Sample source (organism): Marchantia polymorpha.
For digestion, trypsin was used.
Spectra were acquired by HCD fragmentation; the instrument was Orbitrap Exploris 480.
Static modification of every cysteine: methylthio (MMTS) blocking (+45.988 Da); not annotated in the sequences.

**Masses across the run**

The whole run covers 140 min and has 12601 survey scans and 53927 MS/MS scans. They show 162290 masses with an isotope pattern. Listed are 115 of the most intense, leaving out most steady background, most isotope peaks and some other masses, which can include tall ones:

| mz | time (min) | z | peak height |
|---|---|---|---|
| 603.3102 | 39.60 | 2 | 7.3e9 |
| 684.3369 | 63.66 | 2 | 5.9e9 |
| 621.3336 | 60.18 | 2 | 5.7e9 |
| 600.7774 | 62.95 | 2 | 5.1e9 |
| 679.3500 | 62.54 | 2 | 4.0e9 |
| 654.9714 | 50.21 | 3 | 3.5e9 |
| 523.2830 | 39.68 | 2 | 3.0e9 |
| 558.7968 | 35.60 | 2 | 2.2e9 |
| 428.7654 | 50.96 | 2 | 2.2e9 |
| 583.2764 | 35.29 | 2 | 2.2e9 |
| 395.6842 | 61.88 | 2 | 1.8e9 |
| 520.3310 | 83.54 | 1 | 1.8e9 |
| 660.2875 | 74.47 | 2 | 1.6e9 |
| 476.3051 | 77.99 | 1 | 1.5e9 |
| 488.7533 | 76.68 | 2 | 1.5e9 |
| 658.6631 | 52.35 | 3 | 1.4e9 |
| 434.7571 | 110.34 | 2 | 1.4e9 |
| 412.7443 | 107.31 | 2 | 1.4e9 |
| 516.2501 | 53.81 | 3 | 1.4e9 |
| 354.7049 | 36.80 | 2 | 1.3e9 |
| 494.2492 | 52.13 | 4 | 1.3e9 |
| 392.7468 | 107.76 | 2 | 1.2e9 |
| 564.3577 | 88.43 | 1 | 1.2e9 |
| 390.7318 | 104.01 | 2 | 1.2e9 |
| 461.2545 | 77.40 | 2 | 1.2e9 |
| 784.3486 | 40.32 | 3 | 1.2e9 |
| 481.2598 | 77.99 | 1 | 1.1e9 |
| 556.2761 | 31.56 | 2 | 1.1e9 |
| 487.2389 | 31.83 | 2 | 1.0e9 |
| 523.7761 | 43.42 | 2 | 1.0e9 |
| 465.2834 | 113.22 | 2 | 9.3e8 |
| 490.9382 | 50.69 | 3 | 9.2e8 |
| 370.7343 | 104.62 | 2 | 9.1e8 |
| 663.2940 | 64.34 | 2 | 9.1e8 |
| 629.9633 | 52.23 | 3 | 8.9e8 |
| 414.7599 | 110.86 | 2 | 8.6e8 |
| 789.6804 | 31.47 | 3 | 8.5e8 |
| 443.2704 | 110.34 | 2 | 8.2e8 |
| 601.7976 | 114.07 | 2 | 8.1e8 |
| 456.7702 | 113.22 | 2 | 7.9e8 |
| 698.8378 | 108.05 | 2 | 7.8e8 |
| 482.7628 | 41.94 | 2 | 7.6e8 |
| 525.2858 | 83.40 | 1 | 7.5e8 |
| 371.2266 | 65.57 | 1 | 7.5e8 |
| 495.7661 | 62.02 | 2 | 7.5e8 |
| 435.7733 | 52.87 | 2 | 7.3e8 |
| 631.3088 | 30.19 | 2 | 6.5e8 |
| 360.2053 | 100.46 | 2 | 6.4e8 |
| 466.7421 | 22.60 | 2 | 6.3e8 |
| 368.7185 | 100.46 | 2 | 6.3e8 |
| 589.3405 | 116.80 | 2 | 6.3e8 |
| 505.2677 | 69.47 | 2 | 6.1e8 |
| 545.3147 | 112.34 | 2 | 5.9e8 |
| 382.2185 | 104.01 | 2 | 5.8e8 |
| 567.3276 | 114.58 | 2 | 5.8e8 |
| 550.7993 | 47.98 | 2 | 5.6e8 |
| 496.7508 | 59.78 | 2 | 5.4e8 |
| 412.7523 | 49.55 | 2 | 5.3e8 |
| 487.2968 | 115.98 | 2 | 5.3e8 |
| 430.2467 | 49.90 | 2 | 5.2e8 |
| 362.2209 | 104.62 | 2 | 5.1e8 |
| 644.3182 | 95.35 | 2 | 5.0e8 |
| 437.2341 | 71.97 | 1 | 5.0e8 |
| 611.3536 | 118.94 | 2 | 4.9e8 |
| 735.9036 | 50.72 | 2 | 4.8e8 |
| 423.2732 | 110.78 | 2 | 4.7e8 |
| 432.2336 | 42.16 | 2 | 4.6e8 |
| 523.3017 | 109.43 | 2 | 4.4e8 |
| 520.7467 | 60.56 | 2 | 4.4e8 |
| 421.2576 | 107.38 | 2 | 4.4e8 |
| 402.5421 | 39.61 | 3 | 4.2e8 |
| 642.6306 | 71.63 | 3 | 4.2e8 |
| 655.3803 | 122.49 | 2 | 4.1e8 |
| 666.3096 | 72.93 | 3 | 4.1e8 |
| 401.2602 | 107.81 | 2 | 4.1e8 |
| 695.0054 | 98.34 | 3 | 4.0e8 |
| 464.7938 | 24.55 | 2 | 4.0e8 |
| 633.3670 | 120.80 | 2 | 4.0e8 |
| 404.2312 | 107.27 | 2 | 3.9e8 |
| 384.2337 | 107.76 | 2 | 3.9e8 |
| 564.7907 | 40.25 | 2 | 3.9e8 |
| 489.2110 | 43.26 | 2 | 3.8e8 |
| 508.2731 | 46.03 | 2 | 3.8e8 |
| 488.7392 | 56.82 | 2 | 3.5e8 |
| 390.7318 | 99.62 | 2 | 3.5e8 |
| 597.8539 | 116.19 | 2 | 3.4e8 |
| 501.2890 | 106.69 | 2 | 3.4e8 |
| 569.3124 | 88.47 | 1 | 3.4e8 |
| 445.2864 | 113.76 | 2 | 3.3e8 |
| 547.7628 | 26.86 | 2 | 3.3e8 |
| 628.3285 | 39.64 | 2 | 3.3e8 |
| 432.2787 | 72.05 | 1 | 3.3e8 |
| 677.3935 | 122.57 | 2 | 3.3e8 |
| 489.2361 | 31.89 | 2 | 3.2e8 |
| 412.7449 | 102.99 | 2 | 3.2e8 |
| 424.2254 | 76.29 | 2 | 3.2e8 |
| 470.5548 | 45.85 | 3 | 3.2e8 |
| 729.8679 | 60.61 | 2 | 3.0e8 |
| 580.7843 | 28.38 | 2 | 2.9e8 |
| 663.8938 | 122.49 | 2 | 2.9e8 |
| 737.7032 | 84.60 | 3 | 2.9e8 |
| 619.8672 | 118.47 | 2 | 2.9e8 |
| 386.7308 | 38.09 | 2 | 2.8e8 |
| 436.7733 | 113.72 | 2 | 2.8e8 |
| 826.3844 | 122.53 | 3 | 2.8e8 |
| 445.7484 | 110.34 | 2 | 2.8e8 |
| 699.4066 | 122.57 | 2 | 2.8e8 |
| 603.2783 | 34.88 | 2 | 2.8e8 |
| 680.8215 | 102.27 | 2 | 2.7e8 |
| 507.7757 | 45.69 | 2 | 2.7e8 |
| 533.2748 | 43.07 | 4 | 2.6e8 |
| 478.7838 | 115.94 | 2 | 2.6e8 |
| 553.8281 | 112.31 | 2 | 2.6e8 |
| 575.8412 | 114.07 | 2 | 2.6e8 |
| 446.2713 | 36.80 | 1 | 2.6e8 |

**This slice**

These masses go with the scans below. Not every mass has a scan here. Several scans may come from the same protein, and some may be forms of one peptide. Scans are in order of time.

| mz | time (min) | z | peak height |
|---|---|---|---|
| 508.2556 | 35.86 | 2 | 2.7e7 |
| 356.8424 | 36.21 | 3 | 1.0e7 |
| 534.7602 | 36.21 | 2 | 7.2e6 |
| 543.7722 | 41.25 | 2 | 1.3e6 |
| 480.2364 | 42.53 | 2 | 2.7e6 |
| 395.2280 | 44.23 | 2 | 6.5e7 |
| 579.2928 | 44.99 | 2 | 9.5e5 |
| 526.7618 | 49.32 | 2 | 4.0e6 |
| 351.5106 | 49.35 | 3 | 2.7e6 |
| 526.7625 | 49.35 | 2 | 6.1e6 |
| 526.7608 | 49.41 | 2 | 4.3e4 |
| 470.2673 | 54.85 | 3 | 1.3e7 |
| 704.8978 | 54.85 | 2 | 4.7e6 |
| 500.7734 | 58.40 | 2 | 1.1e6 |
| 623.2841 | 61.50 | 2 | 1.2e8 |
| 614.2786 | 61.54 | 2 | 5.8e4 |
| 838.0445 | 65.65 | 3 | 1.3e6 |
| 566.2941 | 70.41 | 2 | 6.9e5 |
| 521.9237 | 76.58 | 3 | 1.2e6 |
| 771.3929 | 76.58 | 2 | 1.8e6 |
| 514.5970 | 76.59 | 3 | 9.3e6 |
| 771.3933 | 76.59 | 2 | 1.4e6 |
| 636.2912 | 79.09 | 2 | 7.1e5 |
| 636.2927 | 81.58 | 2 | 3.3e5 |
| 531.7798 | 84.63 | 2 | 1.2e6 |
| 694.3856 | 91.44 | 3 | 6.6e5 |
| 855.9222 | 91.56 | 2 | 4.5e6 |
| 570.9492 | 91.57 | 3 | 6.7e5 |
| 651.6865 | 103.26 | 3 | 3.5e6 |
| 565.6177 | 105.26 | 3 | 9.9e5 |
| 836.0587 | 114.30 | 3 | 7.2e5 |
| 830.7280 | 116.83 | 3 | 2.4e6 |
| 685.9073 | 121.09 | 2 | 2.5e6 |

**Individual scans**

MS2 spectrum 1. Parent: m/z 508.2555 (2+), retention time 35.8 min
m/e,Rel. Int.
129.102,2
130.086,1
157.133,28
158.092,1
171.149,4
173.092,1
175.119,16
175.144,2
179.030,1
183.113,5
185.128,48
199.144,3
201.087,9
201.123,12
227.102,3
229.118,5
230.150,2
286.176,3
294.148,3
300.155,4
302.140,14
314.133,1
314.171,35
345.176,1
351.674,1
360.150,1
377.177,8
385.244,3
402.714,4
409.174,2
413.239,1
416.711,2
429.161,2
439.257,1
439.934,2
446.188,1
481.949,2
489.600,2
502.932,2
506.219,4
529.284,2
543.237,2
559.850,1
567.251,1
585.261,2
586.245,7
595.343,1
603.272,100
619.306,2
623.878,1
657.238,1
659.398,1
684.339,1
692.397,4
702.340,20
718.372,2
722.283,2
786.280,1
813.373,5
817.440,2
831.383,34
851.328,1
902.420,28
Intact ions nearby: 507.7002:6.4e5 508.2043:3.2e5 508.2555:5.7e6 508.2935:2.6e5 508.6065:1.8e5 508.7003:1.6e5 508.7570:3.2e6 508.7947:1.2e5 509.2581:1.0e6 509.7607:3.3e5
Assigned peaks: 603.272 [y5]; 185.128 [b2]; 314.171 [b3]; 831.383 [y7]; 902.420 [y8]; 157.133 [a2]; 702.340 [y6]; 175.119 [y1]; 302.140 [y5++]; 201.123 [EV-CO internal]; 201.087 [AE internal]; 377.177 [y3]; 586.245 [y5-NH3]; 229.118 [EV internal]; 813.373 [y7-H2O]; 506.219 [y4]; 300.155 [AEV internal]; 385.244 [a4]; 286.176 [a3]; 227.102 [PE internal]; 585.261 [y5-H2O]; 429.161 [PESD internal]; 413.239 [b4]; 173.092 [AE-CO internal]; 360.150 [y3-NH3]; 351.674 [y6++]; 158.092 [y1-NH3]; 314.133 [PES internal]
Proposed sequence: IAEVPESDR
Confidence in the match: 99%
Protein: Uncharacterized protein (AXG93_399s1250, A0A176WL04)

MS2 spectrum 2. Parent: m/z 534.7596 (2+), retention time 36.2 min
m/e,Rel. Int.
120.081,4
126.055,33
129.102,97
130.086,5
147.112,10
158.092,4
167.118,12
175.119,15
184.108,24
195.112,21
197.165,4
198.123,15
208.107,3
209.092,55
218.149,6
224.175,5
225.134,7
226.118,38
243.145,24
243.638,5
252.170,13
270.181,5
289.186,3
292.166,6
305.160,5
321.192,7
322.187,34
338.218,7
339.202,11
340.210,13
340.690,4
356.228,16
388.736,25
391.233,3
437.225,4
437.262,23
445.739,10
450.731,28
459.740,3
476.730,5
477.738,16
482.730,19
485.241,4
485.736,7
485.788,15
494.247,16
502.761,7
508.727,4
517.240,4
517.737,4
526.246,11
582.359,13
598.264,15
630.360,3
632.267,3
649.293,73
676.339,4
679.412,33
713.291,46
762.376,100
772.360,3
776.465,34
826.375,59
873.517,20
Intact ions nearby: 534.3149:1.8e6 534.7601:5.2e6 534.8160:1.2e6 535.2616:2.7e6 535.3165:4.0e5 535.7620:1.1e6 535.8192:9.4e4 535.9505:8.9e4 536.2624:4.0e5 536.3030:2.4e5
Assigned peaks: 762.376 [y6-CH4SO]; 649.293 [y5-CH4SO]; 826.375 [y6]; 713.291 [y5]; 226.118 [b2-NH3]; 322.187 [y2]; 243.145 [b2]; 477.738 [y7++]; 356.228 [b3]; 175.119 [y1]; 598.264 [y4]; 339.202 [b3-NH3]; 526.246 [precursor-NH3++]; 445.739 [y7-CH4SO++]; 338.218 [b3-H2O]; 225.134 [b2-H2O]; 502.761 [precursor-CH4SO++]; 305.160 [y2-NH3]; 158.092 [y1-NH3]; 120.081 [imm. F]
Proposed sequence: NKLDM(ox)EFR
Confidence in the match: 98%
Protein: Uncharacterized protein (AXG93_399s1250, A0A176WL04)

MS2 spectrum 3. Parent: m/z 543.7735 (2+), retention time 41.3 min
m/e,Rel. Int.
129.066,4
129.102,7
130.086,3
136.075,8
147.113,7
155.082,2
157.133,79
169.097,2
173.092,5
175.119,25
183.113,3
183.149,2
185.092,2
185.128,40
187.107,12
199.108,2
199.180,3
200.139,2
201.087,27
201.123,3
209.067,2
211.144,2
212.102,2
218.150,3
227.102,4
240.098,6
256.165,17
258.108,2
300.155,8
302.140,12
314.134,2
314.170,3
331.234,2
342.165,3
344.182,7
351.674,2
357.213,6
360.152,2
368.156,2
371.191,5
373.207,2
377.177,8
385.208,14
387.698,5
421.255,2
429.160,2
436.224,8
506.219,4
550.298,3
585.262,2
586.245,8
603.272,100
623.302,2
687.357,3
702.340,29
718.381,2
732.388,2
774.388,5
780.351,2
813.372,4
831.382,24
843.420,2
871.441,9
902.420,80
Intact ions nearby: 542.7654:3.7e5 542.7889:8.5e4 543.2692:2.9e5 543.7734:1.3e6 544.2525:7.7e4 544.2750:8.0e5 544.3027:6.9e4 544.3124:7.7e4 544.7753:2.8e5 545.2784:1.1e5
Relative to scan 1, the neutral mass is about 71.04 Da heavier. The peaks in common include scan 1's y3, y4, y5, y5++, y6, y6++, y7 and y8. Moved by the same mass: that scan's b2 to 256.165 (b3 here), b3 to 385.208 (b4 here).
Assigned peaks: 603.272 [y5]; 902.420 [y8]; 157.133 [a2]; 185.128 [b2]; 702.340 [y6]; 201.087 [AE internal]; 175.119 [y1]; 831.382 [y7]; 256.165 [b3]; 385.208 [b4]; 302.140 [y5++]; 586.245 [y5-NH3]; 377.177 [y3]; 300.155 [AEV internal]; 357.213 [a4]; 173.092 [AE-CO internal]; 813.372 [y7-H2O]; 506.219 [y4]; 227.102 [PE internal]; 314.170 [IAE internal]; 314.134 [PES internal]; 199.108 [PE-CO internal]; 429.160 [PESD internal]; 585.262 [y5-H2O]; 360.152 [y3-NH3]; 351.674 [y6++]
Proposed sequence: AIAEVPESDR
Confidence in the match: 99%
Protein: Uncharacterized protein (AXG93_399s1250, A0A176WL04)

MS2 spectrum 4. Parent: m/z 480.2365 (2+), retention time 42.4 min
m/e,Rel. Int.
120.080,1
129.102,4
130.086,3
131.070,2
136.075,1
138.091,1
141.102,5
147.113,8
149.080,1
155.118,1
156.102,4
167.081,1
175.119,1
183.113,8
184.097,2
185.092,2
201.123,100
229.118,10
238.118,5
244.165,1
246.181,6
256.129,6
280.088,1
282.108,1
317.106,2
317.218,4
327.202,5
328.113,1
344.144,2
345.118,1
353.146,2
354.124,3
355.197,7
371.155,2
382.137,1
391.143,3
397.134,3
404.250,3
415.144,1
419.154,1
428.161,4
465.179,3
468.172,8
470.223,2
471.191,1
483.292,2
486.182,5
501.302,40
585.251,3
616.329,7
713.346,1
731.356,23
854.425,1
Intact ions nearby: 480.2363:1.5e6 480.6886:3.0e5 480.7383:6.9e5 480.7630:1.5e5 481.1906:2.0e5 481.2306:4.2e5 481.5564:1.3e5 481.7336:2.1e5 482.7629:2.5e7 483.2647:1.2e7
Assigned peaks: 201.123 [a2]; 501.302 [y5]; 731.356 [y7]; 229.118 [b2]; 147.113 [y1]; 616.329 [y6]; 355.197 [PSAV internal]; 256.129 [PSA internal]; 246.181 [y2]; 238.118 [PSA-H2O internal]; 129.102 [y1-H2O]; 317.218 [y3]; 404.250 [y4]; 130.086 [y1-NH3]; 483.292 [y5-H2O]; 344.144 [b3]; 371.155 [DPSA internal]; 185.092 [PS internal]; 415.144 [DDPS internal]; 167.081 [PS-H2O internal]; 328.113 [DDP internal]; 713.346 [y7-H2O]
Proposed sequence: DLDDPSAVK
Confidence in the match: 99%
Protein: Uncharacterized protein (AXG93_399s1250, A0A176WL04)

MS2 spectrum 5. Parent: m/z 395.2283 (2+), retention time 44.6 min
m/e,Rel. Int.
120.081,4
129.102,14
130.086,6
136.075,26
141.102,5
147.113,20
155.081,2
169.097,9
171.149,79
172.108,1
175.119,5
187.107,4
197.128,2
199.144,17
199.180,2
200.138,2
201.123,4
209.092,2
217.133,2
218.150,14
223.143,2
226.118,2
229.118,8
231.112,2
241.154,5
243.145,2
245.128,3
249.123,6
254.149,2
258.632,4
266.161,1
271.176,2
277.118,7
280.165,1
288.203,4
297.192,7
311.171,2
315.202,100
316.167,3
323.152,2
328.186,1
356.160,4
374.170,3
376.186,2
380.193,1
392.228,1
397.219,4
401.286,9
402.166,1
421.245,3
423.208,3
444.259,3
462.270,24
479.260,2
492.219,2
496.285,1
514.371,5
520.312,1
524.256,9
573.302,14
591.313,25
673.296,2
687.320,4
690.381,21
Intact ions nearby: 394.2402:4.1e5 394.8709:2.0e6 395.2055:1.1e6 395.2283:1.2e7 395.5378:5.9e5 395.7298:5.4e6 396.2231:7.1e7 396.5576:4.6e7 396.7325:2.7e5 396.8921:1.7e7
Assigned peaks: 315.202 [y3]; 171.149 [a2]; 591.313 [y5]; 462.270 [y4]; 690.381 [y6]; 147.113 [y1]; 199.144 [b2]; 129.102 [y1-H2O]; 218.150 [y2]; 573.302 [y5-H2O]; 169.097 [PA internal]; 229.118 [VE internal]; 277.118 [EF internal]; 297.192 [y3-H2O]; 130.086 [y1-NH3]; 249.123 [EF-CO internal]; 141.102 [PA-CO internal]; 120.081 [imm. F]; 356.160 [EFP-H2O internal]; 201.123 [y2-NH3]; 245.128 [FP internal]; 374.170 [EFP internal]; 316.167 [FPA internal]; 444.259 [y4-H2O]; 217.133 [FP-CO internal]; 200.138 [y2-H2O]; 376.186 [VEF internal]; 328.186 [b3]
Proposed sequence: VVEFPAK
Confidence in the match: 99%
Protein: Uncharacterized protein (AXG93_399s1250, A0A176WL04)

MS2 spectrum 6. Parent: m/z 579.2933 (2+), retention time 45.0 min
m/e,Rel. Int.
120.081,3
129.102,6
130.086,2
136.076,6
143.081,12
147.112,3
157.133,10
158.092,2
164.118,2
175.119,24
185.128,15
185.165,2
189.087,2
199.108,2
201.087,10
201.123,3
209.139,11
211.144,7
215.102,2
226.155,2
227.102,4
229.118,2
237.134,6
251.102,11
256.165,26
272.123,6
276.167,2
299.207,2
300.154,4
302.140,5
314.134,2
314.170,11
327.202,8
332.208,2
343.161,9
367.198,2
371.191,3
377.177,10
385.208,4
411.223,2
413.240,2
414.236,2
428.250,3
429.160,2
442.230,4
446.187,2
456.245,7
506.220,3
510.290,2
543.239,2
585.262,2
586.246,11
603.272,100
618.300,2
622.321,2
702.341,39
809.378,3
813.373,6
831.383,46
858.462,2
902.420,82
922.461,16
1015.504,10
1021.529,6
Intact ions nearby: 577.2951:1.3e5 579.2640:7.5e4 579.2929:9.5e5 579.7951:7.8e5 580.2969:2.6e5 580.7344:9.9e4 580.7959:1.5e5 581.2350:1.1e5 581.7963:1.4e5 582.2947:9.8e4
Against scan 3, this peptide measures about 71.04 Da heavier. The peaks in common include scan 3's y1, y3, y4, y5, y5++, y6, y7 and y8. Shifted by that mass: scan 3's b2 to 256.165 (b3 here), b3 to 327.202 (b4 here), b4 to 456.245 (b5 here).
Assigned peaks: 603.272 [y5]; 902.420 [y8]; 831.383 [y7]; 702.341 [y6]; 256.165 [b3]; 175.119 [y1]; 185.128 [AI internal]; 143.081 [b2]; 586.246 [y5-NH3]; 314.170 [IAE internal]; 157.133 [AI-CO internal]; 377.177 [y3]; 201.087 [AE internal]; 1015.504 [y9]; 343.161 [y6-NH3++]; 327.202 [b4]; 456.245 [b5]; 813.373 [y7-H2O]; 302.140 [y5++]; 300.154 [AEV internal]; 227.102 [PE internal]; 385.208 [AIAE internal]; 201.123 [EV-CO internal]; 506.220 [y4]; 428.250 [a5]; 299.207 [a4]; 199.108 [PE-CO internal]; 429.160 [PESD internal]; 585.262 [y5-H2O]; 413.240 [IAEV internal]; 229.118 [EV internal]; 314.134 [PES internal]; 158.092 [y1-NH3]
Proposed sequence: AAIAEVPESDR
Confidence in the match: 99%
Protein: Uncharacterized protein (AXG93_399s1250, A0A176WL04)

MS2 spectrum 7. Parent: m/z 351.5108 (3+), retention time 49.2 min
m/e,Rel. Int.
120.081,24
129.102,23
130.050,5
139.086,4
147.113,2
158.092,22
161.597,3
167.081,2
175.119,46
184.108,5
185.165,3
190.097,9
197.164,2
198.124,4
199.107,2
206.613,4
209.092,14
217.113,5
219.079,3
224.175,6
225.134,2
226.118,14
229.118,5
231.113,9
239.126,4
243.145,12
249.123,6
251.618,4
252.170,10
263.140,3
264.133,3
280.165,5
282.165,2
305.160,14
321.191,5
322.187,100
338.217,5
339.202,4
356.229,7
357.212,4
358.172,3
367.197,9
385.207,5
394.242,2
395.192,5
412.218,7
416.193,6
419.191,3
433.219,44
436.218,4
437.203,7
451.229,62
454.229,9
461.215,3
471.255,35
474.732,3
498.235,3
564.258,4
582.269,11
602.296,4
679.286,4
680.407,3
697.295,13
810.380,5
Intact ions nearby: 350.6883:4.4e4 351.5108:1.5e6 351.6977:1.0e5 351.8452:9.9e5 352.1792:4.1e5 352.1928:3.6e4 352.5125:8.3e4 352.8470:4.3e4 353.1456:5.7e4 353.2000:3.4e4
Against scan 2, the neutral mass is about 15.99 Da lighter. The peaks in common include that scan's b2, b3, y1 and y2. Moved by the same mass: scan 2's y4 to 582.269, y5 to 697.295, y6 to 810.380.
Assigned peaks: 322.187 [y2]; 451.229 [y3]; 175.119 [y1]; 433.219 [y3-H2O]; 471.255 [b4]; 120.081 [imm. F]; 158.092 [y1-NH3]; 305.160 [y2-NH3]; 226.118 [y3++]; 697.295 [y5]; 243.145 [b2]; 582.269 [y4]; 454.229 [b4-NH3]; 356.229 [b3]; 338.217 [b3-H2O]; 217.113 [y3-H2O++]; 229.118 [LD internal]; 810.380 [y6]; 339.202 [b3-NH3]; 357.212 [KLD internal]; 679.286 [y5-H2O]; 602.296 [b5]; 564.258 [y4-H2O]; 161.597 [y2++]; 225.134 [b2-H2O]
Proposed sequence: NKLDMEFR
Confidence in the match: 99%
Protein: Uncharacterized protein (AXG93_399s1250, A0A176WL04)

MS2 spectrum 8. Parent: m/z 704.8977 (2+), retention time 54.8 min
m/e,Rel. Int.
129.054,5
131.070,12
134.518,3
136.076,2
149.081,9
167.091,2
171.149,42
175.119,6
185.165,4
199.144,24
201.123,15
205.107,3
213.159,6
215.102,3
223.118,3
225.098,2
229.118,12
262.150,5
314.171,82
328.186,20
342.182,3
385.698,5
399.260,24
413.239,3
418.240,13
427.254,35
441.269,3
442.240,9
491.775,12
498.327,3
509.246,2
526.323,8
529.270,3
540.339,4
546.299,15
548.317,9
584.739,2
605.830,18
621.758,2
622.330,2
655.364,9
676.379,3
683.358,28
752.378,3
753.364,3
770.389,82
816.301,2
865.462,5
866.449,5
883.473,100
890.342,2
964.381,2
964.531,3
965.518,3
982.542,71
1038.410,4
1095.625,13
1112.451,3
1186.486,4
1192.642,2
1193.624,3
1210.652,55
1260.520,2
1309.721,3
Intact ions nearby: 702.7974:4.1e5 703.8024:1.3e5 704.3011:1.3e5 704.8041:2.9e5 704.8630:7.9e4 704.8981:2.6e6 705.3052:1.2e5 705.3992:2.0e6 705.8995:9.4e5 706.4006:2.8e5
Assigned peaks: 883.473 [y8]; 770.389 [y7]; 314.171 [b3]; 982.542 [y9]; 1210.652 [y11]; 171.149 [a2]; 427.254 [b4]; 683.358 [y6]; 199.144 [b2]; 399.260 [a4]; 328.186 [VDI internal]; 605.830 [y11++]; 546.299 [y5]; 201.123 [LS internal]; 1095.625 [y10]; 418.240 [y4]; 491.775 [y9++]; 229.118 [DI internal]; 442.240 [y8++]; 655.364 [y12++]; 548.317 [y10++]; 526.323 [b5]; 175.119 [y1]; 213.159 [IV internal]; 385.698 [y7++]; 866.449 [y8-NH3]; 262.150 [y2]; 865.462 [y8-H2O]; 185.165 [IV-CO internal]; 753.364 [y7-NH3]; 965.518 [y9-NH3]; 342.182 [y6++]; 441.269 [DIVL internal]; 752.378 [y7-H2O]; 1193.624 [y11-NH3]; 498.327 [a5]; 1309.721 [y12]; 964.531 [y9-H2O]; 529.270 [y5-NH3]; 215.102 [VD internal]; 1192.642 [y11-H2O]; 225.098 [SH internal]
Proposed sequence: VVDIVLSHQGVSR
Confidence in the match: 99%
Protein: Uncharacterized protein (AXG93_399s1250, A0A176WL04)

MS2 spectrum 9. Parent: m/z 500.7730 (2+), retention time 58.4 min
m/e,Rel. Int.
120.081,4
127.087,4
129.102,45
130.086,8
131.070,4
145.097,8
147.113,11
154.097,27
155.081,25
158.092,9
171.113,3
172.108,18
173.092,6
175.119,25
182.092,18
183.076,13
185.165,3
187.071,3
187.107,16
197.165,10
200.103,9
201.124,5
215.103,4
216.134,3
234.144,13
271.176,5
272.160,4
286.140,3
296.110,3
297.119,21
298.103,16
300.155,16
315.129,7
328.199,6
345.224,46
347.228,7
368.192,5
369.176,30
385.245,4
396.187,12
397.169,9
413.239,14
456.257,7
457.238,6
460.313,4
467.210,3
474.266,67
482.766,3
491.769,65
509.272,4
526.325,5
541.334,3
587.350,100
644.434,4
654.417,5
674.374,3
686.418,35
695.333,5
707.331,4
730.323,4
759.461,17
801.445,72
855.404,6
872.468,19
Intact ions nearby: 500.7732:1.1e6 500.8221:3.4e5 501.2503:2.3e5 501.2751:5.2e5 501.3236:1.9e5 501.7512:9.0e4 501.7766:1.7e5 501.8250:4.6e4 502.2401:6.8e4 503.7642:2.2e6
Assigned peaks: 587.350 [y5]; 801.445 [y7]; 474.266 [y4]; 491.769 [precursor-H2O++]; 345.224 [y3]; 686.418 [y6]; 175.119 [y1]; 297.119 [b3-H2O]; 172.108 [a2]; 182.092 [b2-H2O]; 187.107 [DV-CO internal]; 300.155 [IEG internal]; 298.103 [b3-NH3]; 413.239 [IEGL internal]; 183.076 [b2-NH3]; 396.187 [b4-H2O]; 158.092 [y1-NH3]; 397.169 [b4-NH3]; 200.103 [b2]; 315.129 [b3]; 456.257 [y4-H2O]; 328.199 [y3-NH3]; 457.238 [y4-NH3]; 695.333 [b7-H2O]; 271.176 [y2-NH3]; 215.103 [DV internal]; 509.272 [b5-H2O]; 187.071 [AD internal]; 286.140 [ADV internal]; 171.113 [GL internal]
Proposed sequence: QADVIEGLR
Confidence in the match: 99%
Protein: Uncharacterized protein (AXG93_399s1250, A0A176WL04)

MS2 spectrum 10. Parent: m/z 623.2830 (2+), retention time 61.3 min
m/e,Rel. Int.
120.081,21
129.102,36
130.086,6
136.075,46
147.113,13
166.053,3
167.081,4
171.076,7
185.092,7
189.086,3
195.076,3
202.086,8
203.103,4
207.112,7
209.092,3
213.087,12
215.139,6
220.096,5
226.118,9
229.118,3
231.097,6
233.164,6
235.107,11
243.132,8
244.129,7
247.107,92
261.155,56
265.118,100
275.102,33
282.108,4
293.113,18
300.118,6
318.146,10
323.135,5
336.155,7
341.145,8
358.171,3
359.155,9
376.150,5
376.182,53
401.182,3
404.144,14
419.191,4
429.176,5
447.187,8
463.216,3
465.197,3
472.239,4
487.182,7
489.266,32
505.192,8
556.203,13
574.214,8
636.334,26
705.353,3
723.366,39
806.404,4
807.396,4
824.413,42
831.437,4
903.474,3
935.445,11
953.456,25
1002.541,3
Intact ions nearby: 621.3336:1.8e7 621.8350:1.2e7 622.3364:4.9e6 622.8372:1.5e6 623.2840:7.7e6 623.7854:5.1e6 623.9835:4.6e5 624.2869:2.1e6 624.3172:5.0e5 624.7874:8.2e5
Assigned peaks: 265.118 [a2]; 261.155 [y2]; 376.182 [y3]; 136.075 [imm. Y]; 824.413 [y7]; 723.366 [y6]; 129.102 [y1-H2O]; 275.102 [b2-H2O]; 489.266 [y4]; 636.334 [y5]; 953.456 [y8]; 120.081 [imm. F]; 293.113 [b2]; 404.144 [b3-H2O]; 147.113 [y1]; 213.087 [ET-H2O internal]; 935.445 [y8-H2O]; 235.107 [SF internal]; 318.146 [TSF-H2O internal]; 359.155 [y3-NH3]; 505.192 [b4-H2O]; 336.155 [TSF internal]; 244.129 [y2-NH3]; 207.112 [SF-CO internal]; 171.076 [TS-H2O internal]; 231.097 [ET internal]; 130.086 [y1-NH3]; 806.404 [y7-H2O]; 472.239 [y4-NH3]; 203.103 [ET-CO internal]; 189.086 [TS internal]; 465.197 [ETSF internal]; 463.216 [SFID internal]; 229.118 [ID internal]; 705.353 [y6-H2O]; 358.171 [y3-H2O]
Proposed sequence: EYETSFIDNK
Confidence in the match: 99%
Protein: Uncharacterized protein (AXG93_399s1250, A0A176WL04)

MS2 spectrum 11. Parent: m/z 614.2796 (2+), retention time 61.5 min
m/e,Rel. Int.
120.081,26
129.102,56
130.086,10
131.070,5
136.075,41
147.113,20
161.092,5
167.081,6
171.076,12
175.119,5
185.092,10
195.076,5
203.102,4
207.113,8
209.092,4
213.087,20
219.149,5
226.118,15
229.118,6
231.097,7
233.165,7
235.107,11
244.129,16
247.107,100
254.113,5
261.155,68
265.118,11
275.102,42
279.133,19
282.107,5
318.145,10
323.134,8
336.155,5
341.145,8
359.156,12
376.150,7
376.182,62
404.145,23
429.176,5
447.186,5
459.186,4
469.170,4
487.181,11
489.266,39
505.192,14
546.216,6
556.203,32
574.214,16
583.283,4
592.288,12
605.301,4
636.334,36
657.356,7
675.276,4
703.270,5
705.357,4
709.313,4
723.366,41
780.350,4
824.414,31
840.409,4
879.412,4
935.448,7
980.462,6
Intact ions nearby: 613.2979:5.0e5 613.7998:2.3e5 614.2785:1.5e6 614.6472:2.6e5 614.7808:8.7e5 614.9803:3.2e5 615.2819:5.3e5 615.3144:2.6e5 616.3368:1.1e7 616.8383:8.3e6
Assigned peaks: 247.107 [a2]; 261.155 [y2]; 376.182 [y3]; 129.102 [y1-H2O]; 275.102 [b2]; 136.075 [imm. Y]; 723.366 [y6]; 489.266 [y4]; 636.334 [y5]; 824.414 [y7]; 120.081 [imm. F]; 404.145 [b3]; 147.113 [y1]; 213.087 [ET-H2O internal]; 574.214 [b5-H2O]; 244.129 [y2-NH3]; 505.192 [b4]; 359.156 [y3-NH3]; 487.181 [b4-H2O]; 235.107 [SF internal]; 130.086 [y1-NH3]; 318.145 [TSF-H2O internal]; 207.113 [SF-CO internal]; 935.448 [y8-H2O]; 231.097 [ET internal]; 376.150 [a3]; 229.118 [ID internal]; 336.155 [TSF internal]; 705.357 [y6-H2O]; 203.102 [ET-CO internal]
Proposed sequence: E(-h2o)YETSFIDNK
Confidence in the match: 45%
Lower-ranked matches: EYE(-h2o)TSFIDNK (45%)
Localization is not certain.
Protein: Uncharacterized protein (AXG93_399s1250, A0A176WL04)

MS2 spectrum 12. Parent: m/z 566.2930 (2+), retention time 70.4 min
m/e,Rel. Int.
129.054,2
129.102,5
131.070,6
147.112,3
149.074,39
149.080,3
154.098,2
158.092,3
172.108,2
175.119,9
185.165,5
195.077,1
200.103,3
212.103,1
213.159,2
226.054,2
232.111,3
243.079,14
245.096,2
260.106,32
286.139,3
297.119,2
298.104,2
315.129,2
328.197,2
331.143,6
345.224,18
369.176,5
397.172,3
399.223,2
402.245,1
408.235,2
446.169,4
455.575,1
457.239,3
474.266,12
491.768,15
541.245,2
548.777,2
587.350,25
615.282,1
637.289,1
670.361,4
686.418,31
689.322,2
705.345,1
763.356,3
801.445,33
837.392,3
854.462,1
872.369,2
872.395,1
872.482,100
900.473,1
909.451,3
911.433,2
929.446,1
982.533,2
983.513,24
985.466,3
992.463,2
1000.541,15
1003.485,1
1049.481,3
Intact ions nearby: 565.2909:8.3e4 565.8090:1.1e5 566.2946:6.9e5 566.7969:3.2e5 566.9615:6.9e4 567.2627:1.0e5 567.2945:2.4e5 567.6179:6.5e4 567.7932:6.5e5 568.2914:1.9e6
Relative to scan 9, the neutral mass is about 131.04 Da heavier. Recurring here: scan 9's y1, y3, y4, y5, y6 and y7. Moved by the same mass: scan 9's b2 to 331.143 (b3 here), b3 to 446.169 (b4 here).
Assigned peaks: 872.482 [y8]; 801.445 [y7]; 260.106 [b2]; 686.418 [y6]; 587.350 [y5]; 983.513 [y9-NH3]; 345.224 [y3]; 491.768 [y9-H2O++]; 1000.541 [y9]; 243.079 [b2-NH3]; 474.266 [y4]; 175.119 [y1]; 331.143 [b3]; 185.165 [VI-CO internal]; 446.169 [b4]; 158.092 [y1-NH3]; 286.139 [ADV internal]; 457.239 [y4-NH3]; 232.111 [a2]; 200.103 [QA internal]; 315.129 [QAD internal]; 328.197 [y3-NH3]; 213.159 [VI internal]; 172.108 [QA-CO internal]; 982.533 [y9-H2O]; 399.223 [ADVI internal]
Proposed sequence: MQADVIEGLR
Confidence in the match: 99%
Protein: Uncharacterized protein (AXG93_399s1250, A0A176WL04)

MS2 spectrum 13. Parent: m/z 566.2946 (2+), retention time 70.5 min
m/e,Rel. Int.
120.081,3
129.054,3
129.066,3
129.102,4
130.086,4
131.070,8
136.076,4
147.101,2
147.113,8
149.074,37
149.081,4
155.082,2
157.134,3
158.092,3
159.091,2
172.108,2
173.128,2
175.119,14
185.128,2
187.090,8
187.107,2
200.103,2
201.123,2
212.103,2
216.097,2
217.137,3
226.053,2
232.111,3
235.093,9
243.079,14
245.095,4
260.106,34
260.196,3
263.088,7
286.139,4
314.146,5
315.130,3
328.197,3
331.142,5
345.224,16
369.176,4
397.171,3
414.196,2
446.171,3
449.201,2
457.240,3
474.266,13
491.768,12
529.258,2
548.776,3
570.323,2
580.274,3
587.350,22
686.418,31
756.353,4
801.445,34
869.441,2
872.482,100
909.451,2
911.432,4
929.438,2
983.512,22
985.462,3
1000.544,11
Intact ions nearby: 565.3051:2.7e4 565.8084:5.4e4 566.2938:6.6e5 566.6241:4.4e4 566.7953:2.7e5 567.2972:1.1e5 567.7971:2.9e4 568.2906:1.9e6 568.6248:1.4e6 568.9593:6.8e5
Same precursor as scan 12 and at about the same time. Shared peaks include scan 12's y1, y3, y4, y5, y6, y7, y8 and y9.
Assigned peaks: 872.482 [y8]; 801.445 [y7]; 260.106 [b2]; 686.418 [y6]; 587.350 [y5]; 983.512 [y9-NH3]; 345.224 [y3]; 243.079 [b2-NH3]; 175.119 [y1]; 474.266 [y4]; 491.768 [y9-H2O++]; 1000.544 [y9]; 331.142 [b3]; 286.139 [ADV internal]; 328.197 [y3-NH3]; 232.111 [a2]; 315.130 [QAD internal]; 158.092 [y1-NH3]; 457.240 [y4-NH3]; 446.171 [b4]; 570.323 [y5-NH3]; 414.196 [QADV internal]; 172.108 [QA-CO internal]; 200.103 [QA internal]
Proposed sequence: MQADVIEGLR
Confidence in the match: 99%
Protein: Uncharacterized protein (AXG93_399s1250, A0A176WL04)

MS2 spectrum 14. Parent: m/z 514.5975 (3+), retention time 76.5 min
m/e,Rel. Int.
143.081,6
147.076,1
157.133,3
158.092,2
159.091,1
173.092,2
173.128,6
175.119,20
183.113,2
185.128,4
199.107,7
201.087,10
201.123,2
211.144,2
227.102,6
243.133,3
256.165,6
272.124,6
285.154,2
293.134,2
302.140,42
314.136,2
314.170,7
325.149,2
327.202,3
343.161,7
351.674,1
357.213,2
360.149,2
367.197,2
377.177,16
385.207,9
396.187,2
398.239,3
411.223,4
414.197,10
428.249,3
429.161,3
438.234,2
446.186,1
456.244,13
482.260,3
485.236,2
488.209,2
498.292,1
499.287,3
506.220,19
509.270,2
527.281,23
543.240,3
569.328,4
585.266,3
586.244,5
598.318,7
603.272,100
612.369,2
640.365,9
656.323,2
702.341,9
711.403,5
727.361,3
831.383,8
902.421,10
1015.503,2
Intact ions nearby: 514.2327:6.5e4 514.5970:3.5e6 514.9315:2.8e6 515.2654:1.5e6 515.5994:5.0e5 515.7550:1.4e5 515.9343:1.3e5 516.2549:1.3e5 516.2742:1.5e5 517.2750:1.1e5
Compared with scan 6, the neutral mass is about 384.20 Da heavier. The peaks in common include that scan's y3, y4, y5, y5++, y6, y7, y8 and y9. Shifted by that mass: that scan's b4 to 711.403 (b8 here).
Assigned peaks: 603.272 [y5]; 302.140 [y5++]; 527.281 [b6]; 175.119 [y1]; 506.220 [y4]; 377.177 [y3]; 456.244 [b5]; 201.087 [EA internal]; 902.421 [y8]; 385.207 [b4]; 702.341 [y6]; 640.365 [b7]; 831.383 [y7]; 343.161 [y6-NH3++]; 314.170 [AIE internal]; 199.107 [PE-CO internal]; 272.124 [EAA internal]; 256.165 [b3]; 143.081 [b2]; 227.102 [PE internal]; 586.244 [y5-NH3]; 711.403 [b8]; 185.128 [AI internal]; 499.287 [a6]; 327.202 [AAIA internal]; 428.249 [a5]; 243.133 [IE internal]; 157.133 [AI-CO internal]; 429.161 [PESD internal]; 585.266 [y5-H2O]; 727.361 [y14-NH3++]; 488.209 [y4-H2O]; 367.197 [b4-H2O]; 438.234 [b5-H2O]; 158.092 [y1-NH3]; 293.134 [y5-H2O++]; 173.092 [EA-CO internal]; 509.270 [b6-H2O]; 357.213 [a4]; 360.149 [y3-NH3]; 612.369 [a7]; 1015.503 [y9]; 314.136 [PES internal]; 351.674 [y6++]
Proposed sequence: AAIEAAIAEVPESDR
Confidence in the match: 99%
Protein: Uncharacterized protein (AXG93_399s1250, A0A176WL04)

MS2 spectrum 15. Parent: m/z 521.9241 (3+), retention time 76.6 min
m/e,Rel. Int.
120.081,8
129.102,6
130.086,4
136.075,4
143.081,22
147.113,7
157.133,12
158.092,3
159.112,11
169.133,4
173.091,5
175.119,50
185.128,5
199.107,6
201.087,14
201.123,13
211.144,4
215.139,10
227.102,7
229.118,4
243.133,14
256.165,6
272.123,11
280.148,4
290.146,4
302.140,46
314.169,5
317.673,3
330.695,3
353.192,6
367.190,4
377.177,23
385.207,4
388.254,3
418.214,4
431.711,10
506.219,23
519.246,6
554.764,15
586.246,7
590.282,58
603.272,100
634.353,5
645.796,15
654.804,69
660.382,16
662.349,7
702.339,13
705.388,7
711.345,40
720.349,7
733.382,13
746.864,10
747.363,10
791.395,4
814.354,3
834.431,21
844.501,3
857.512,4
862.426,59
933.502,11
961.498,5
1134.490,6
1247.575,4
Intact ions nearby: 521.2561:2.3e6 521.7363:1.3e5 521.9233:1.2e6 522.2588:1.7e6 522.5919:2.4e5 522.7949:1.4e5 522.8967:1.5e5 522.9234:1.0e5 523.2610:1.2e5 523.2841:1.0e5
Assigned peaks: -
Proposed sequence: no peptide assigned

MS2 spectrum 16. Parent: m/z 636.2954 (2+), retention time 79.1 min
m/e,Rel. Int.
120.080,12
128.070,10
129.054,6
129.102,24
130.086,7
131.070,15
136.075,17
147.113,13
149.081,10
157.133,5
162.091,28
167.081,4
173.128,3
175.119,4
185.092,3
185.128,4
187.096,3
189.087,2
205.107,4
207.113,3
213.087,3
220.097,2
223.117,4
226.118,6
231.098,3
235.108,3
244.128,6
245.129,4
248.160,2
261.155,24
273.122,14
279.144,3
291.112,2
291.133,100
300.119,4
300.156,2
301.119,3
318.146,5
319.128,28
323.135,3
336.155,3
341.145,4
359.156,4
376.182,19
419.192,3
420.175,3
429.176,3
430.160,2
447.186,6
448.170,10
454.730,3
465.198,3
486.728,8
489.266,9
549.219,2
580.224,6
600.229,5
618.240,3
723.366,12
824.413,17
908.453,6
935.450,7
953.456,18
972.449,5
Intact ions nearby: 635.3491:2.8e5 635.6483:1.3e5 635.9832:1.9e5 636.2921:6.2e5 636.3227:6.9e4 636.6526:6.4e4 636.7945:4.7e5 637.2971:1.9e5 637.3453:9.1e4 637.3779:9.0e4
Compared with scan 10, this peptide measures about 26.02 Da heavier. The peaks in common include scan 10's y1, y2, y3, y4, y6, y7 and y8.
Assigned peaks: 291.133 [a2]; 319.128 [b2]; 129.102 [y1-H2O]; 261.155 [y2]; 376.182 [y3]; 953.456 [y8]; 824.413 [y7]; 136.075 [imm. Y]; 147.113 [y1]; 120.080 [imm. F]; 723.366 [y6]; 448.170 [b3]; 128.070 [a1]; 489.266 [y4]; 130.086 [y1-NH3]; 935.450 [y8-H2O]; 244.128 [y2-NH3]; 318.146 [TSF-H2O internal]; 359.156 [y3-NH3]; 235.108 [SF internal]; 336.155 [TSF internal]; 301.119 [b2-H2O]; 618.240 [b5-H2O]; 231.098 [ET internal]; 213.087 [ET-H2O internal]; 207.113 [SF-CO internal]; 465.198 [ETSF internal]; 420.175 [a3]; 549.219 [b4]; 189.087 [TS internal]; 430.160 [b3-H2O]
Proposed sequence: (+26)-EYETSFIDNK
Confidence in the match: 85%
Protein: Uncharacterized protein (AXG93_399s1250, A0A176WL04)

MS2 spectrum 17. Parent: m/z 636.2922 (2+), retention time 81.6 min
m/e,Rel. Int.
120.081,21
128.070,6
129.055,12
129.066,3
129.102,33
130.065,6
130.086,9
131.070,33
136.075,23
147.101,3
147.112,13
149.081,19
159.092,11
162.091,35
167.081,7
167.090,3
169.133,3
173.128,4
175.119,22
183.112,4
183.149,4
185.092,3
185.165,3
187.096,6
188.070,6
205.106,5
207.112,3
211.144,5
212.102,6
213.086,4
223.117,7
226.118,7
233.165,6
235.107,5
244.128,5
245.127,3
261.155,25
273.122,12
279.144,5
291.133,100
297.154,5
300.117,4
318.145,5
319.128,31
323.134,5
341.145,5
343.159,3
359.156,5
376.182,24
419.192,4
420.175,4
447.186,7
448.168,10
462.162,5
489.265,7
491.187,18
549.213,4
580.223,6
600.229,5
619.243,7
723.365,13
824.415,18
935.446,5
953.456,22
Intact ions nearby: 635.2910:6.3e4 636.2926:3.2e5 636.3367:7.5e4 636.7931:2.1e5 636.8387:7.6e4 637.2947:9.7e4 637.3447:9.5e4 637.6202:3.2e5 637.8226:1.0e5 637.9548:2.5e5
Same precursor as scan 16, but 3 min later. Shared peaks include that scan's b4, y1, y2, y3, y4, y6, y7 and y8.
Assigned peaks: 291.133 [a2]; 129.102 [y1-H2O]; 319.128 [b2]; 261.155 [y2]; 376.182 [y3]; 136.075 [imm. Y]; 953.456 [y8]; 120.081 [imm. F]; 824.415 [y7]; 147.112 [y1]; 723.365 [y6]; 448.168 [b3]; 130.086 [y1-NH3]; 489.265 [y4]; 128.070 [a1]; 244.128 [y2-NH3]; 935.446 [y8-H2O]; 359.156 [y3-NH3]; 235.107 [SF internal]; 420.175 [a3]; 549.213 [b4]; 343.159 [IDN internal]; 207.112 [SF-CO internal]
Proposed sequence: (+26)-EYETSFIDNK
Confidence in the match: 90%
Protein: Uncharacterized protein (AXG93_399s1250, A0A176WL04)

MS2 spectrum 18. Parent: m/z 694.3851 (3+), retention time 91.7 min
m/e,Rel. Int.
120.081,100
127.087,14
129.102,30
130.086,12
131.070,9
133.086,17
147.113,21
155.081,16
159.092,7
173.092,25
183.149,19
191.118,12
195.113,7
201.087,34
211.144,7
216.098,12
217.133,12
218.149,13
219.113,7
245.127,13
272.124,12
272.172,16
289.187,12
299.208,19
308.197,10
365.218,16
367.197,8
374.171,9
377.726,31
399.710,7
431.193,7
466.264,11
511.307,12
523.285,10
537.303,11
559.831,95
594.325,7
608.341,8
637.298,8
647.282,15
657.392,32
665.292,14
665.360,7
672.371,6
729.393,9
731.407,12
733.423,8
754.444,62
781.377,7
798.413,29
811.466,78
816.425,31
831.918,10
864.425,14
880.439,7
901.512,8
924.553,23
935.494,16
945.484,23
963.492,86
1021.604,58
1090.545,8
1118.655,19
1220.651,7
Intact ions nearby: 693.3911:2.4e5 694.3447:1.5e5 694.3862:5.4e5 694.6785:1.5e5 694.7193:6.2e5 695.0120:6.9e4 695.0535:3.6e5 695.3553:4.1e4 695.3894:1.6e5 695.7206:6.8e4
Assigned peaks: 120.081 [imm. F]; 559.831 [y12++]; 963.492 [b9]; 811.466 [y9]; 754.444 [y8]; 1021.604 [y11]; 657.392 [y7]; 816.425 [b8]; 377.726 [y8++]; 129.102 [y1-H2O]; 798.413 [b8-H2O]; 173.092 [TA internal]; 945.484 [b9-H2O]; 924.553 [y10]; 147.113 [y1]; 299.208 [b3]; 1118.655 [y12]; 183.149 [PL-CO internal]; 935.494 [a9]; 155.081 [GP internal]; 365.218 [PPLG internal]; 665.292 [PFEGSF internal]; 127.087 [GP-CO internal]; 218.149 [y2]; 245.127 [PF internal]; 130.086 [y1-NH3]; 289.187 [y3]; 217.133 [PF-CO internal]; 511.307 [y11++]; 466.264 [PPTAV internal]; 537.303 [PPTAVA internal]; 308.197 [PPL internal]; 374.171 [PFE internal]; 729.393 [b7]; 367.197 [PPTA internal]; 211.144 [PL internal]; 431.193 [PFEG internal]; 399.710 [b8-H2O++]; 195.113 [PP internal]; 672.371 [b6]
Proposed sequence: KAVPFEGSFPPLGPPTAVAAK
Confidence in the match: 99%
Protein: Uncharacterized protein (AXG93_399s1250, A0A176WL04)

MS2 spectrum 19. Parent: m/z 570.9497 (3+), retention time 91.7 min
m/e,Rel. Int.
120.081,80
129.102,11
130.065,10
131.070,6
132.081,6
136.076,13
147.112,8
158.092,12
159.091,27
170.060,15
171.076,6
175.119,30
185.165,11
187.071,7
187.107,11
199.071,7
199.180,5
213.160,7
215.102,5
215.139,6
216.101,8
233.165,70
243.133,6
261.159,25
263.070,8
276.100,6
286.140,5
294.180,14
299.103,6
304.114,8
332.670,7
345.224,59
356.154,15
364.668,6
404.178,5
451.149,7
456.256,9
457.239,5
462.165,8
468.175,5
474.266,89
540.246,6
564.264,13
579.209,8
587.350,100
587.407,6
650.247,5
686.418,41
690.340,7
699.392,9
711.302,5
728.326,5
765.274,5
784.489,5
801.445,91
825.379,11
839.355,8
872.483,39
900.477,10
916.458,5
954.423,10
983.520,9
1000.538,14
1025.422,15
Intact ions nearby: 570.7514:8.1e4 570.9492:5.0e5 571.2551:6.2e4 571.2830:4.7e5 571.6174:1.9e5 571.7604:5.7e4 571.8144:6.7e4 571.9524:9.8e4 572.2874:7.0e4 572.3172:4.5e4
Relative to scan 13, the neutral mass is about 579.25 Da heavier. The peaks in common include scan 13's y1, y3, y4, y5, y6, y7, y8 and y9. Shifted by that mass: that scan's b2 to 839.355 (b7 here), b4 to 1025.422 (b9 here).
Assigned peaks: 587.350 [y5]; 801.445 [y7]; 474.266 [y4]; 120.081 [imm. F]; 233.165 [a2]; 345.224 [y3]; 686.418 [y6]; 872.483 [y8]; 175.119 [y1]; 261.159 [b2]; 1025.422 [b9]; 294.180 [y5++]; 1000.538 [y9]; 564.264 [b5]; 158.092 [y1-NH3]; 187.107 [DV-CO internal]; 185.165 [VI-CO internal]; 456.256 [y4-H2O]; 983.520 [y9-NH3]; 462.165 [DM(ox)QA internal]; 304.114 [STD internal]; 263.070 [DM(ox) internal]; 839.355 [b7]; 187.071 [AD internal]; 213.160 [VI internal]; 451.149 [STDM(ox) internal]; 276.100 [M(ox)Q internal]; 243.133 [IE internal]; 215.139 [IE-CO internal]; 457.239 [y4-NH3]; 711.302 [b6]; 215.102 [DV internal]; 286.140 [ADV internal]
Proposed sequence: LFSTDM(ox)QADVIEGLR
Confidence in the match: 99%
Protein: Uncharacterized protein (AXG93_399s1250, A0A176WL04)

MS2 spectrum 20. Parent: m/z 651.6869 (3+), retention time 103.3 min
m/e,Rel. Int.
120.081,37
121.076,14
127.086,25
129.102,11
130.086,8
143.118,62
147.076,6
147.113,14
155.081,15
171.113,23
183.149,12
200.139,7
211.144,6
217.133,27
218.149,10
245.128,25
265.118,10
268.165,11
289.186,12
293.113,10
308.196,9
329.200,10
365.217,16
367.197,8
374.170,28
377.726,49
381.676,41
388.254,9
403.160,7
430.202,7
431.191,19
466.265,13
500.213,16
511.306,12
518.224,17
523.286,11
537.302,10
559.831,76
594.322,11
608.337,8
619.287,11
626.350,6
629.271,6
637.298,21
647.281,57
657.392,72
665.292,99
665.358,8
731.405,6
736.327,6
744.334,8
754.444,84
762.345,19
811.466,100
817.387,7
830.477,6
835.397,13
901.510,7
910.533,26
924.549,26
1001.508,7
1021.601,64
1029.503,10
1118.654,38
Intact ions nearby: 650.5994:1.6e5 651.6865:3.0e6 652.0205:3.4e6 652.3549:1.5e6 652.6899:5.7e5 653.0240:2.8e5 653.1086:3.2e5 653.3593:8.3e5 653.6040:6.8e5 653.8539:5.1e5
Compared with scan 18, this peptide measures about 128.09 Da lighter. Shared peaks include that scan's y8, y8++, y9, y10, y11, y11++, y12 and y12++. Shifted by that mass: scan 18's b3 to 171.113 (b2 here), b9 to 835.397 (b8 here).
Assigned peaks: 811.466 [y9]; 665.292 [PFEGSF internal]; 754.444 [y8]; 559.831 [y12++]; 657.392 [y7]; 1021.601 [y11]; 143.118 [a2]; 377.726 [y8++]; 1118.654 [y12]; 120.081 [imm. F]; 374.170 [PFE internal]; 217.133 [PF-CO internal]; 924.549 [y10]; 127.086 [GP-CO internal]; 245.128 [PF internal]; 171.113 [b2]; 431.191 [PFEG internal]; 518.224 [PFEGS internal]; 365.217 [PPLG internal]; 155.081 [GP internal]; 147.113 [y1]; 466.265 [PPTAV internal]; 835.397 [b8]; 289.186 [y3]; 511.306 [y11++]; 183.149 [PL-CO internal]; 129.102 [y1-H2O]; 268.165 [b3]; 537.302 [PPTAVA internal]; 218.149 [y2]; 1029.503 [b10]; 329.200 [y7++]; 388.254 [y4]; 308.196 [PPL internal]; 130.086 [y1-NH3]; 367.197 [PPTA internal]; 200.139 [y2-H2O]; 817.387 [b8-H2O]; 1001.508 [a10]; 211.144 [PL internal]
Proposed sequence: AVPFEGSFPPLGPPTAVAAK
Confidence in the match: 99%
Protein: Uncharacterized protein (AXG93_399s1250, A0A176WL04)

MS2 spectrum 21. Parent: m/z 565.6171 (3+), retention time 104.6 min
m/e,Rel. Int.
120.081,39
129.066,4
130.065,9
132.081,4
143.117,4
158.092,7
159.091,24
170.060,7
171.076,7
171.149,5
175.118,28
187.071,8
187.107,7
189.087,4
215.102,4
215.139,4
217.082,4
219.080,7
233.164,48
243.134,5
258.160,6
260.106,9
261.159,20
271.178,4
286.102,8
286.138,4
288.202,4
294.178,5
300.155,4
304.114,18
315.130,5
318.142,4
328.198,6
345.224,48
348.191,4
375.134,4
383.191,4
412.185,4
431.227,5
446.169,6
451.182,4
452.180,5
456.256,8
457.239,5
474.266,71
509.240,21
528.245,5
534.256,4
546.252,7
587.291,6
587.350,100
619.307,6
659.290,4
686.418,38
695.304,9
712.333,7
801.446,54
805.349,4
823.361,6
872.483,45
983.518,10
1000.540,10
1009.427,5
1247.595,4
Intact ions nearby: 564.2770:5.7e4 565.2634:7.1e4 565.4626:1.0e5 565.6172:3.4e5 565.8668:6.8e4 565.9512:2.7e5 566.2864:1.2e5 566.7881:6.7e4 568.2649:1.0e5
Against scan 19, this peptide measures about 16.00 Da lighter. The peaks in common include that scan's y3, y4, y5, y5++, y6, y7, y8 and y9. Moved by the same mass: scan 19's b6 to 695.304, b7 to 823.361, b9 to 1009.427.
Assigned peaks: 587.350 [y5]; 474.266 [y4]; 801.446 [y7]; 233.164 [a2]; 345.224 [y3]; 872.483 [y8]; 120.081 [imm. F]; 686.418 [y6]; 175.118 [y1]; 261.159 [b2]; 304.114 [STD internal]; 983.518 [y9-NH3]; 1000.540 [y9]; 260.106 [MQ internal]; 695.304 [b6]; 187.071 [AD internal]; 286.102 [STD-H2O internal]; 456.256 [y4-H2O]; 546.252 [b5-H2O]; 187.107 [DV-CO internal]; 158.092 [y1-NH3]; 171.076 [ST-H2O internal]; 328.198 [y3-NH3]; 446.169 [DMQA internal]; 823.361 [b7]; 294.178 [y5++]; 315.130 [QAD internal]; 1009.427 [b9]; 431.227 [b4-H2O]; 243.134 [IE internal]; 457.239 [y4-NH3]; 451.182 [FSTD internal]; 300.155 [IEG internal]; 348.191 [b3]; 375.134 [DMQ internal]; 189.087 [ST internal]; 215.139 [IE-CO internal]; 217.082 [TD internal]; 288.202 [y2]; 286.138 [ADV internal]; 271.178 [y2-NH3]; 805.349 [b7-H2O]; 215.102 [DV internal]
Proposed sequence: LFSTDMQADVIEGLR
Confidence in the match: 99%
Protein: Uncharacterized protein (AXG93_399s1250, A0A176WL04)

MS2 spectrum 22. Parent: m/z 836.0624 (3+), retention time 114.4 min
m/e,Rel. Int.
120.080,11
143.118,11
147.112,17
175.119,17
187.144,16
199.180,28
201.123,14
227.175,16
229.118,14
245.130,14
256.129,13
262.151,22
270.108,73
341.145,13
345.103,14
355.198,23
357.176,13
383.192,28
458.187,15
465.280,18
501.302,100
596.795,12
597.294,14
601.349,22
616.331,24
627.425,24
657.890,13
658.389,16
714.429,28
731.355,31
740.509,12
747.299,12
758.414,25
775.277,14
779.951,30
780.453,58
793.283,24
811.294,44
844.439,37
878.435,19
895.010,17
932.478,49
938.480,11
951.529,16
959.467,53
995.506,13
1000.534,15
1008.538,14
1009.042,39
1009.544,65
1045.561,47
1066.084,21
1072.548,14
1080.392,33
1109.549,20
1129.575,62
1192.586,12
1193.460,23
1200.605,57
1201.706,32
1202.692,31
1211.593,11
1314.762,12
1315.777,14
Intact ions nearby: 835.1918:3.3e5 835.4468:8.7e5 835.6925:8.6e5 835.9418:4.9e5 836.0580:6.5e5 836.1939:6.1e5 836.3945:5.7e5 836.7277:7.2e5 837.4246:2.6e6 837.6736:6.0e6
Relative to scan 4, the neutral mass is about 1546.71 Da heavier. Recurring here: that scan's y1, y5, y6 and y7.
Assigned peaks: 501.302 [y5]; 270.108 [PGD internal]; 1129.575 [y11]; 1200.605 [y12]; 959.467 [y9]; 811.294 [b8]; 844.439 [y8]; 1080.392 [b11]; 731.355 [y7]; 383.192 [PGDL internal]; 793.283 [b8-H2O]; 616.331 [y6]; 355.198 [PSAV internal]; 147.112 [y1]; 1072.548 [y10]; 256.129 [PSA internal]; 357.176 [y7-H2O++]; 341.145 [APGD internal]; 747.299 [b8-CH4SO]
Proposed sequence: M(ox)SEGSTMAPGDLIAGLDLDDPSAVK
Confidence in the match: 50%
Lower-ranked matches: MSEGSTM(ox)APGDLIAGLDLDDPSAVK (50%)
Localization is not certain.
Protein: Uncharacterized protein (AXG93_399s1250, A0A176WL04)

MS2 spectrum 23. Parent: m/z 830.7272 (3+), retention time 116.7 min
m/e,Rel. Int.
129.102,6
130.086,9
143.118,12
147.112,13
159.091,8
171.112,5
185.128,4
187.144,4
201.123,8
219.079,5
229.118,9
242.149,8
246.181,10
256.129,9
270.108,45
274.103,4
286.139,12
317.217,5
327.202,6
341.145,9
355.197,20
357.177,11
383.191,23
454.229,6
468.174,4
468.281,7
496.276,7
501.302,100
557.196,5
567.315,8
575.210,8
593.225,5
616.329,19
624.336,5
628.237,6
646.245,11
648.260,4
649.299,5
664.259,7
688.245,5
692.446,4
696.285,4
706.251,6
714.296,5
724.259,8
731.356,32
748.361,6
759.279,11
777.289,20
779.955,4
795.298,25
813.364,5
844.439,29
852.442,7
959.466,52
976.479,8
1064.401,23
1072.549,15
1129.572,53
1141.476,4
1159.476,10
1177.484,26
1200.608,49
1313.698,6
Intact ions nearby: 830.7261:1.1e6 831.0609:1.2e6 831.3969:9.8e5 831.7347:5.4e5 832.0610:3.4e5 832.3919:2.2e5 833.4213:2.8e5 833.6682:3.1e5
Relative to scan 4, the neutral mass is about 1530.70 Da heavier. Recurring here: that scan's y1, y2, y3, y5, y6 and y7.
Assigned peaks: 501.302 [y5]; 1129.572 [y11]; 959.466 [y9]; 1200.608 [y12]; 270.108 [PGD internal]; 731.356 [y7]; 844.439 [y8]; 1177.484 [b12]; 795.298 [b8]; 1064.401 [b11]; 383.191 [PGDL internal]; 355.197 [PSAV internal]; 777.289 [b8-H2O]; 616.329 [y6]; 1072.549 [y10]; 147.112 [y1]; 286.139 [GDL internal]; 143.118 [GL-CO internal]; 357.177 [y7-H2O++]; 1159.476 [b12-H2O]; 246.181 [y2]; 130.086 [y1-NH3]; 229.118 [DL internal]; 341.145 [APGD internal]; 256.129 [PSA internal]; 567.315 [PGDLIA internal]; 201.123 [DL-CO internal]; 242.149 [y5-H2O++]; 724.259 [b7]; 575.210 [b6-H2O]; 496.276 [PGDLI internal]; 1313.698 [y13]; 706.251 [b7-H2O]; 129.102 [y1-H2O]; 317.217 [y3]; 219.079 [b2]; 171.112 [GL internal]; 593.225 [b6]; 185.128 [IA internal]; 274.103 [SEG internal]
Proposed sequence: MSEGSTMAPGDLIAGLDLDDPSAVK
Confidence in the match: 99%
Protein: Uncharacterized protein (AXG93_399s1250, A0A176WL04)

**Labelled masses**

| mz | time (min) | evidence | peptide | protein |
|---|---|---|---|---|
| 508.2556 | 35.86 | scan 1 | IAEVPESDR | Uncharacterized protein (A0A176WL04) |
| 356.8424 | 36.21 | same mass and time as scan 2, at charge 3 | NKLDM(ox)EFR | Uncharacterized protein (A0A176WL04) |
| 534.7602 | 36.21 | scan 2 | NKLDM(ox)EFR | Uncharacterized protein (A0A176WL04) |
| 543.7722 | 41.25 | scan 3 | AIAEVPESDR | Uncharacterized protein (A0A176WL04) |
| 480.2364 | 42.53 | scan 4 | DLDDPSAVK | Uncharacterized protein (A0A176WL04) |
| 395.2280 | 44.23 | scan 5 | VVEFPAK | Uncharacterized protein (A0A176WL04) |
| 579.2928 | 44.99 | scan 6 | AAIAEVPESDR | Uncharacterized protein (A0A176WL04) |
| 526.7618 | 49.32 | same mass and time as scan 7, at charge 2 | NKLDMEFR | Uncharacterized protein (A0A176WL04) |
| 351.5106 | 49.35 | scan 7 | NKLDMEFR | Uncharacterized protein (A0A176WL04) |
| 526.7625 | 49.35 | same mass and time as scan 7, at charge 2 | NKLDMEFR | Uncharacterized protein (A0A176WL04) |
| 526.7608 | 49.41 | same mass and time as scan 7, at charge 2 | NKLDMEFR | Uncharacterized protein (A0A176WL04) |
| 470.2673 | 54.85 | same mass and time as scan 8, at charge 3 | VVDIVLSHQGVSR | Uncharacterized protein (A0A176WL04) |
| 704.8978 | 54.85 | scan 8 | VVDIVLSHQGVSR | Uncharacterized protein (A0A176WL04) |
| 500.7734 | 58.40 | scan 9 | QADVIEGLR | Uncharacterized protein (A0A176WL04) |
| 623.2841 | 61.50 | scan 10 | EYETSFIDNK | Uncharacterized protein (A0A176WL04) |
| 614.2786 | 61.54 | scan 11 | E(-h2o)YETSFIDNK (site uncertain) | Uncharacterized protein (A0A176WL04) |
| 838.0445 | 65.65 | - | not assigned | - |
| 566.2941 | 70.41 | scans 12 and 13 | MQADVIEGLR | Uncharacterized protein (A0A176WL04) |
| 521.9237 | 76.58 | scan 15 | not assigned | - |
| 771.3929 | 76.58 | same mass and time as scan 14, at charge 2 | AAIEAAIAEVPESDR | Uncharacterized protein (A0A176WL04) |
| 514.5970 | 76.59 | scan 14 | AAIEAAIAEVPESDR | Uncharacterized protein (A0A176WL04) |
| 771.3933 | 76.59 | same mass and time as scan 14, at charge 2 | AAIEAAIAEVPESDR | Uncharacterized protein (A0A176WL04) |
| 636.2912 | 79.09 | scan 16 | (+26)-EYETSFIDNK | Uncharacterized protein (A0A176WL04) |
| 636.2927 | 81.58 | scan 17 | (+26)-EYETSFIDNK | Uncharacterized protein (A0A176WL04) |
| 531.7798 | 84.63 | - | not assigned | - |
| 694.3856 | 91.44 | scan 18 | KAVPFEGSFPPLGPPTAVAAK | Uncharacterized protein (A0A176WL04) |
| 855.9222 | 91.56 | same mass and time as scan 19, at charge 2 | LFSTDM(ox)QADVIEGLR | Uncharacterized protein (A0A176WL04) |
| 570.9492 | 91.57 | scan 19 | LFSTDM(ox)QADVIEGLR | Uncharacterized protein (A0A176WL04) |
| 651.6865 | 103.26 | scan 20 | AVPFEGSFPPLGPPTAVAAK | Uncharacterized protein (A0A176WL04) |
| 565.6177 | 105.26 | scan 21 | LFSTDMQADVIEGLR | Uncharacterized protein (A0A176WL04) |
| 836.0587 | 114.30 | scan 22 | M(ox)SEGSTMAPGDLIAGLDLDDPSAVK (site uncertain) | Uncharacterized protein (A0A176WL04) |
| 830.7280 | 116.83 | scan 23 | MSEGSTMAPGDLIAGLDLDDPSAVK | Uncharacterized protein (A0A176WL04) |
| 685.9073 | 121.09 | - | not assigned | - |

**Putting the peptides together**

- Scans 1, 2, 3, 4, 5, 6, 7, 8, 9, 10, 11, 12, 13, 14, 16, 17, 18, 19, 20, 21, 22 and 23: 15 peptides of Uncharacterized protein (AXG93_399s1250, A0A176WL04). These scans cover residues 725-770, 831-855, 859-873, 915-929 and 939-951 of its 2243 residues.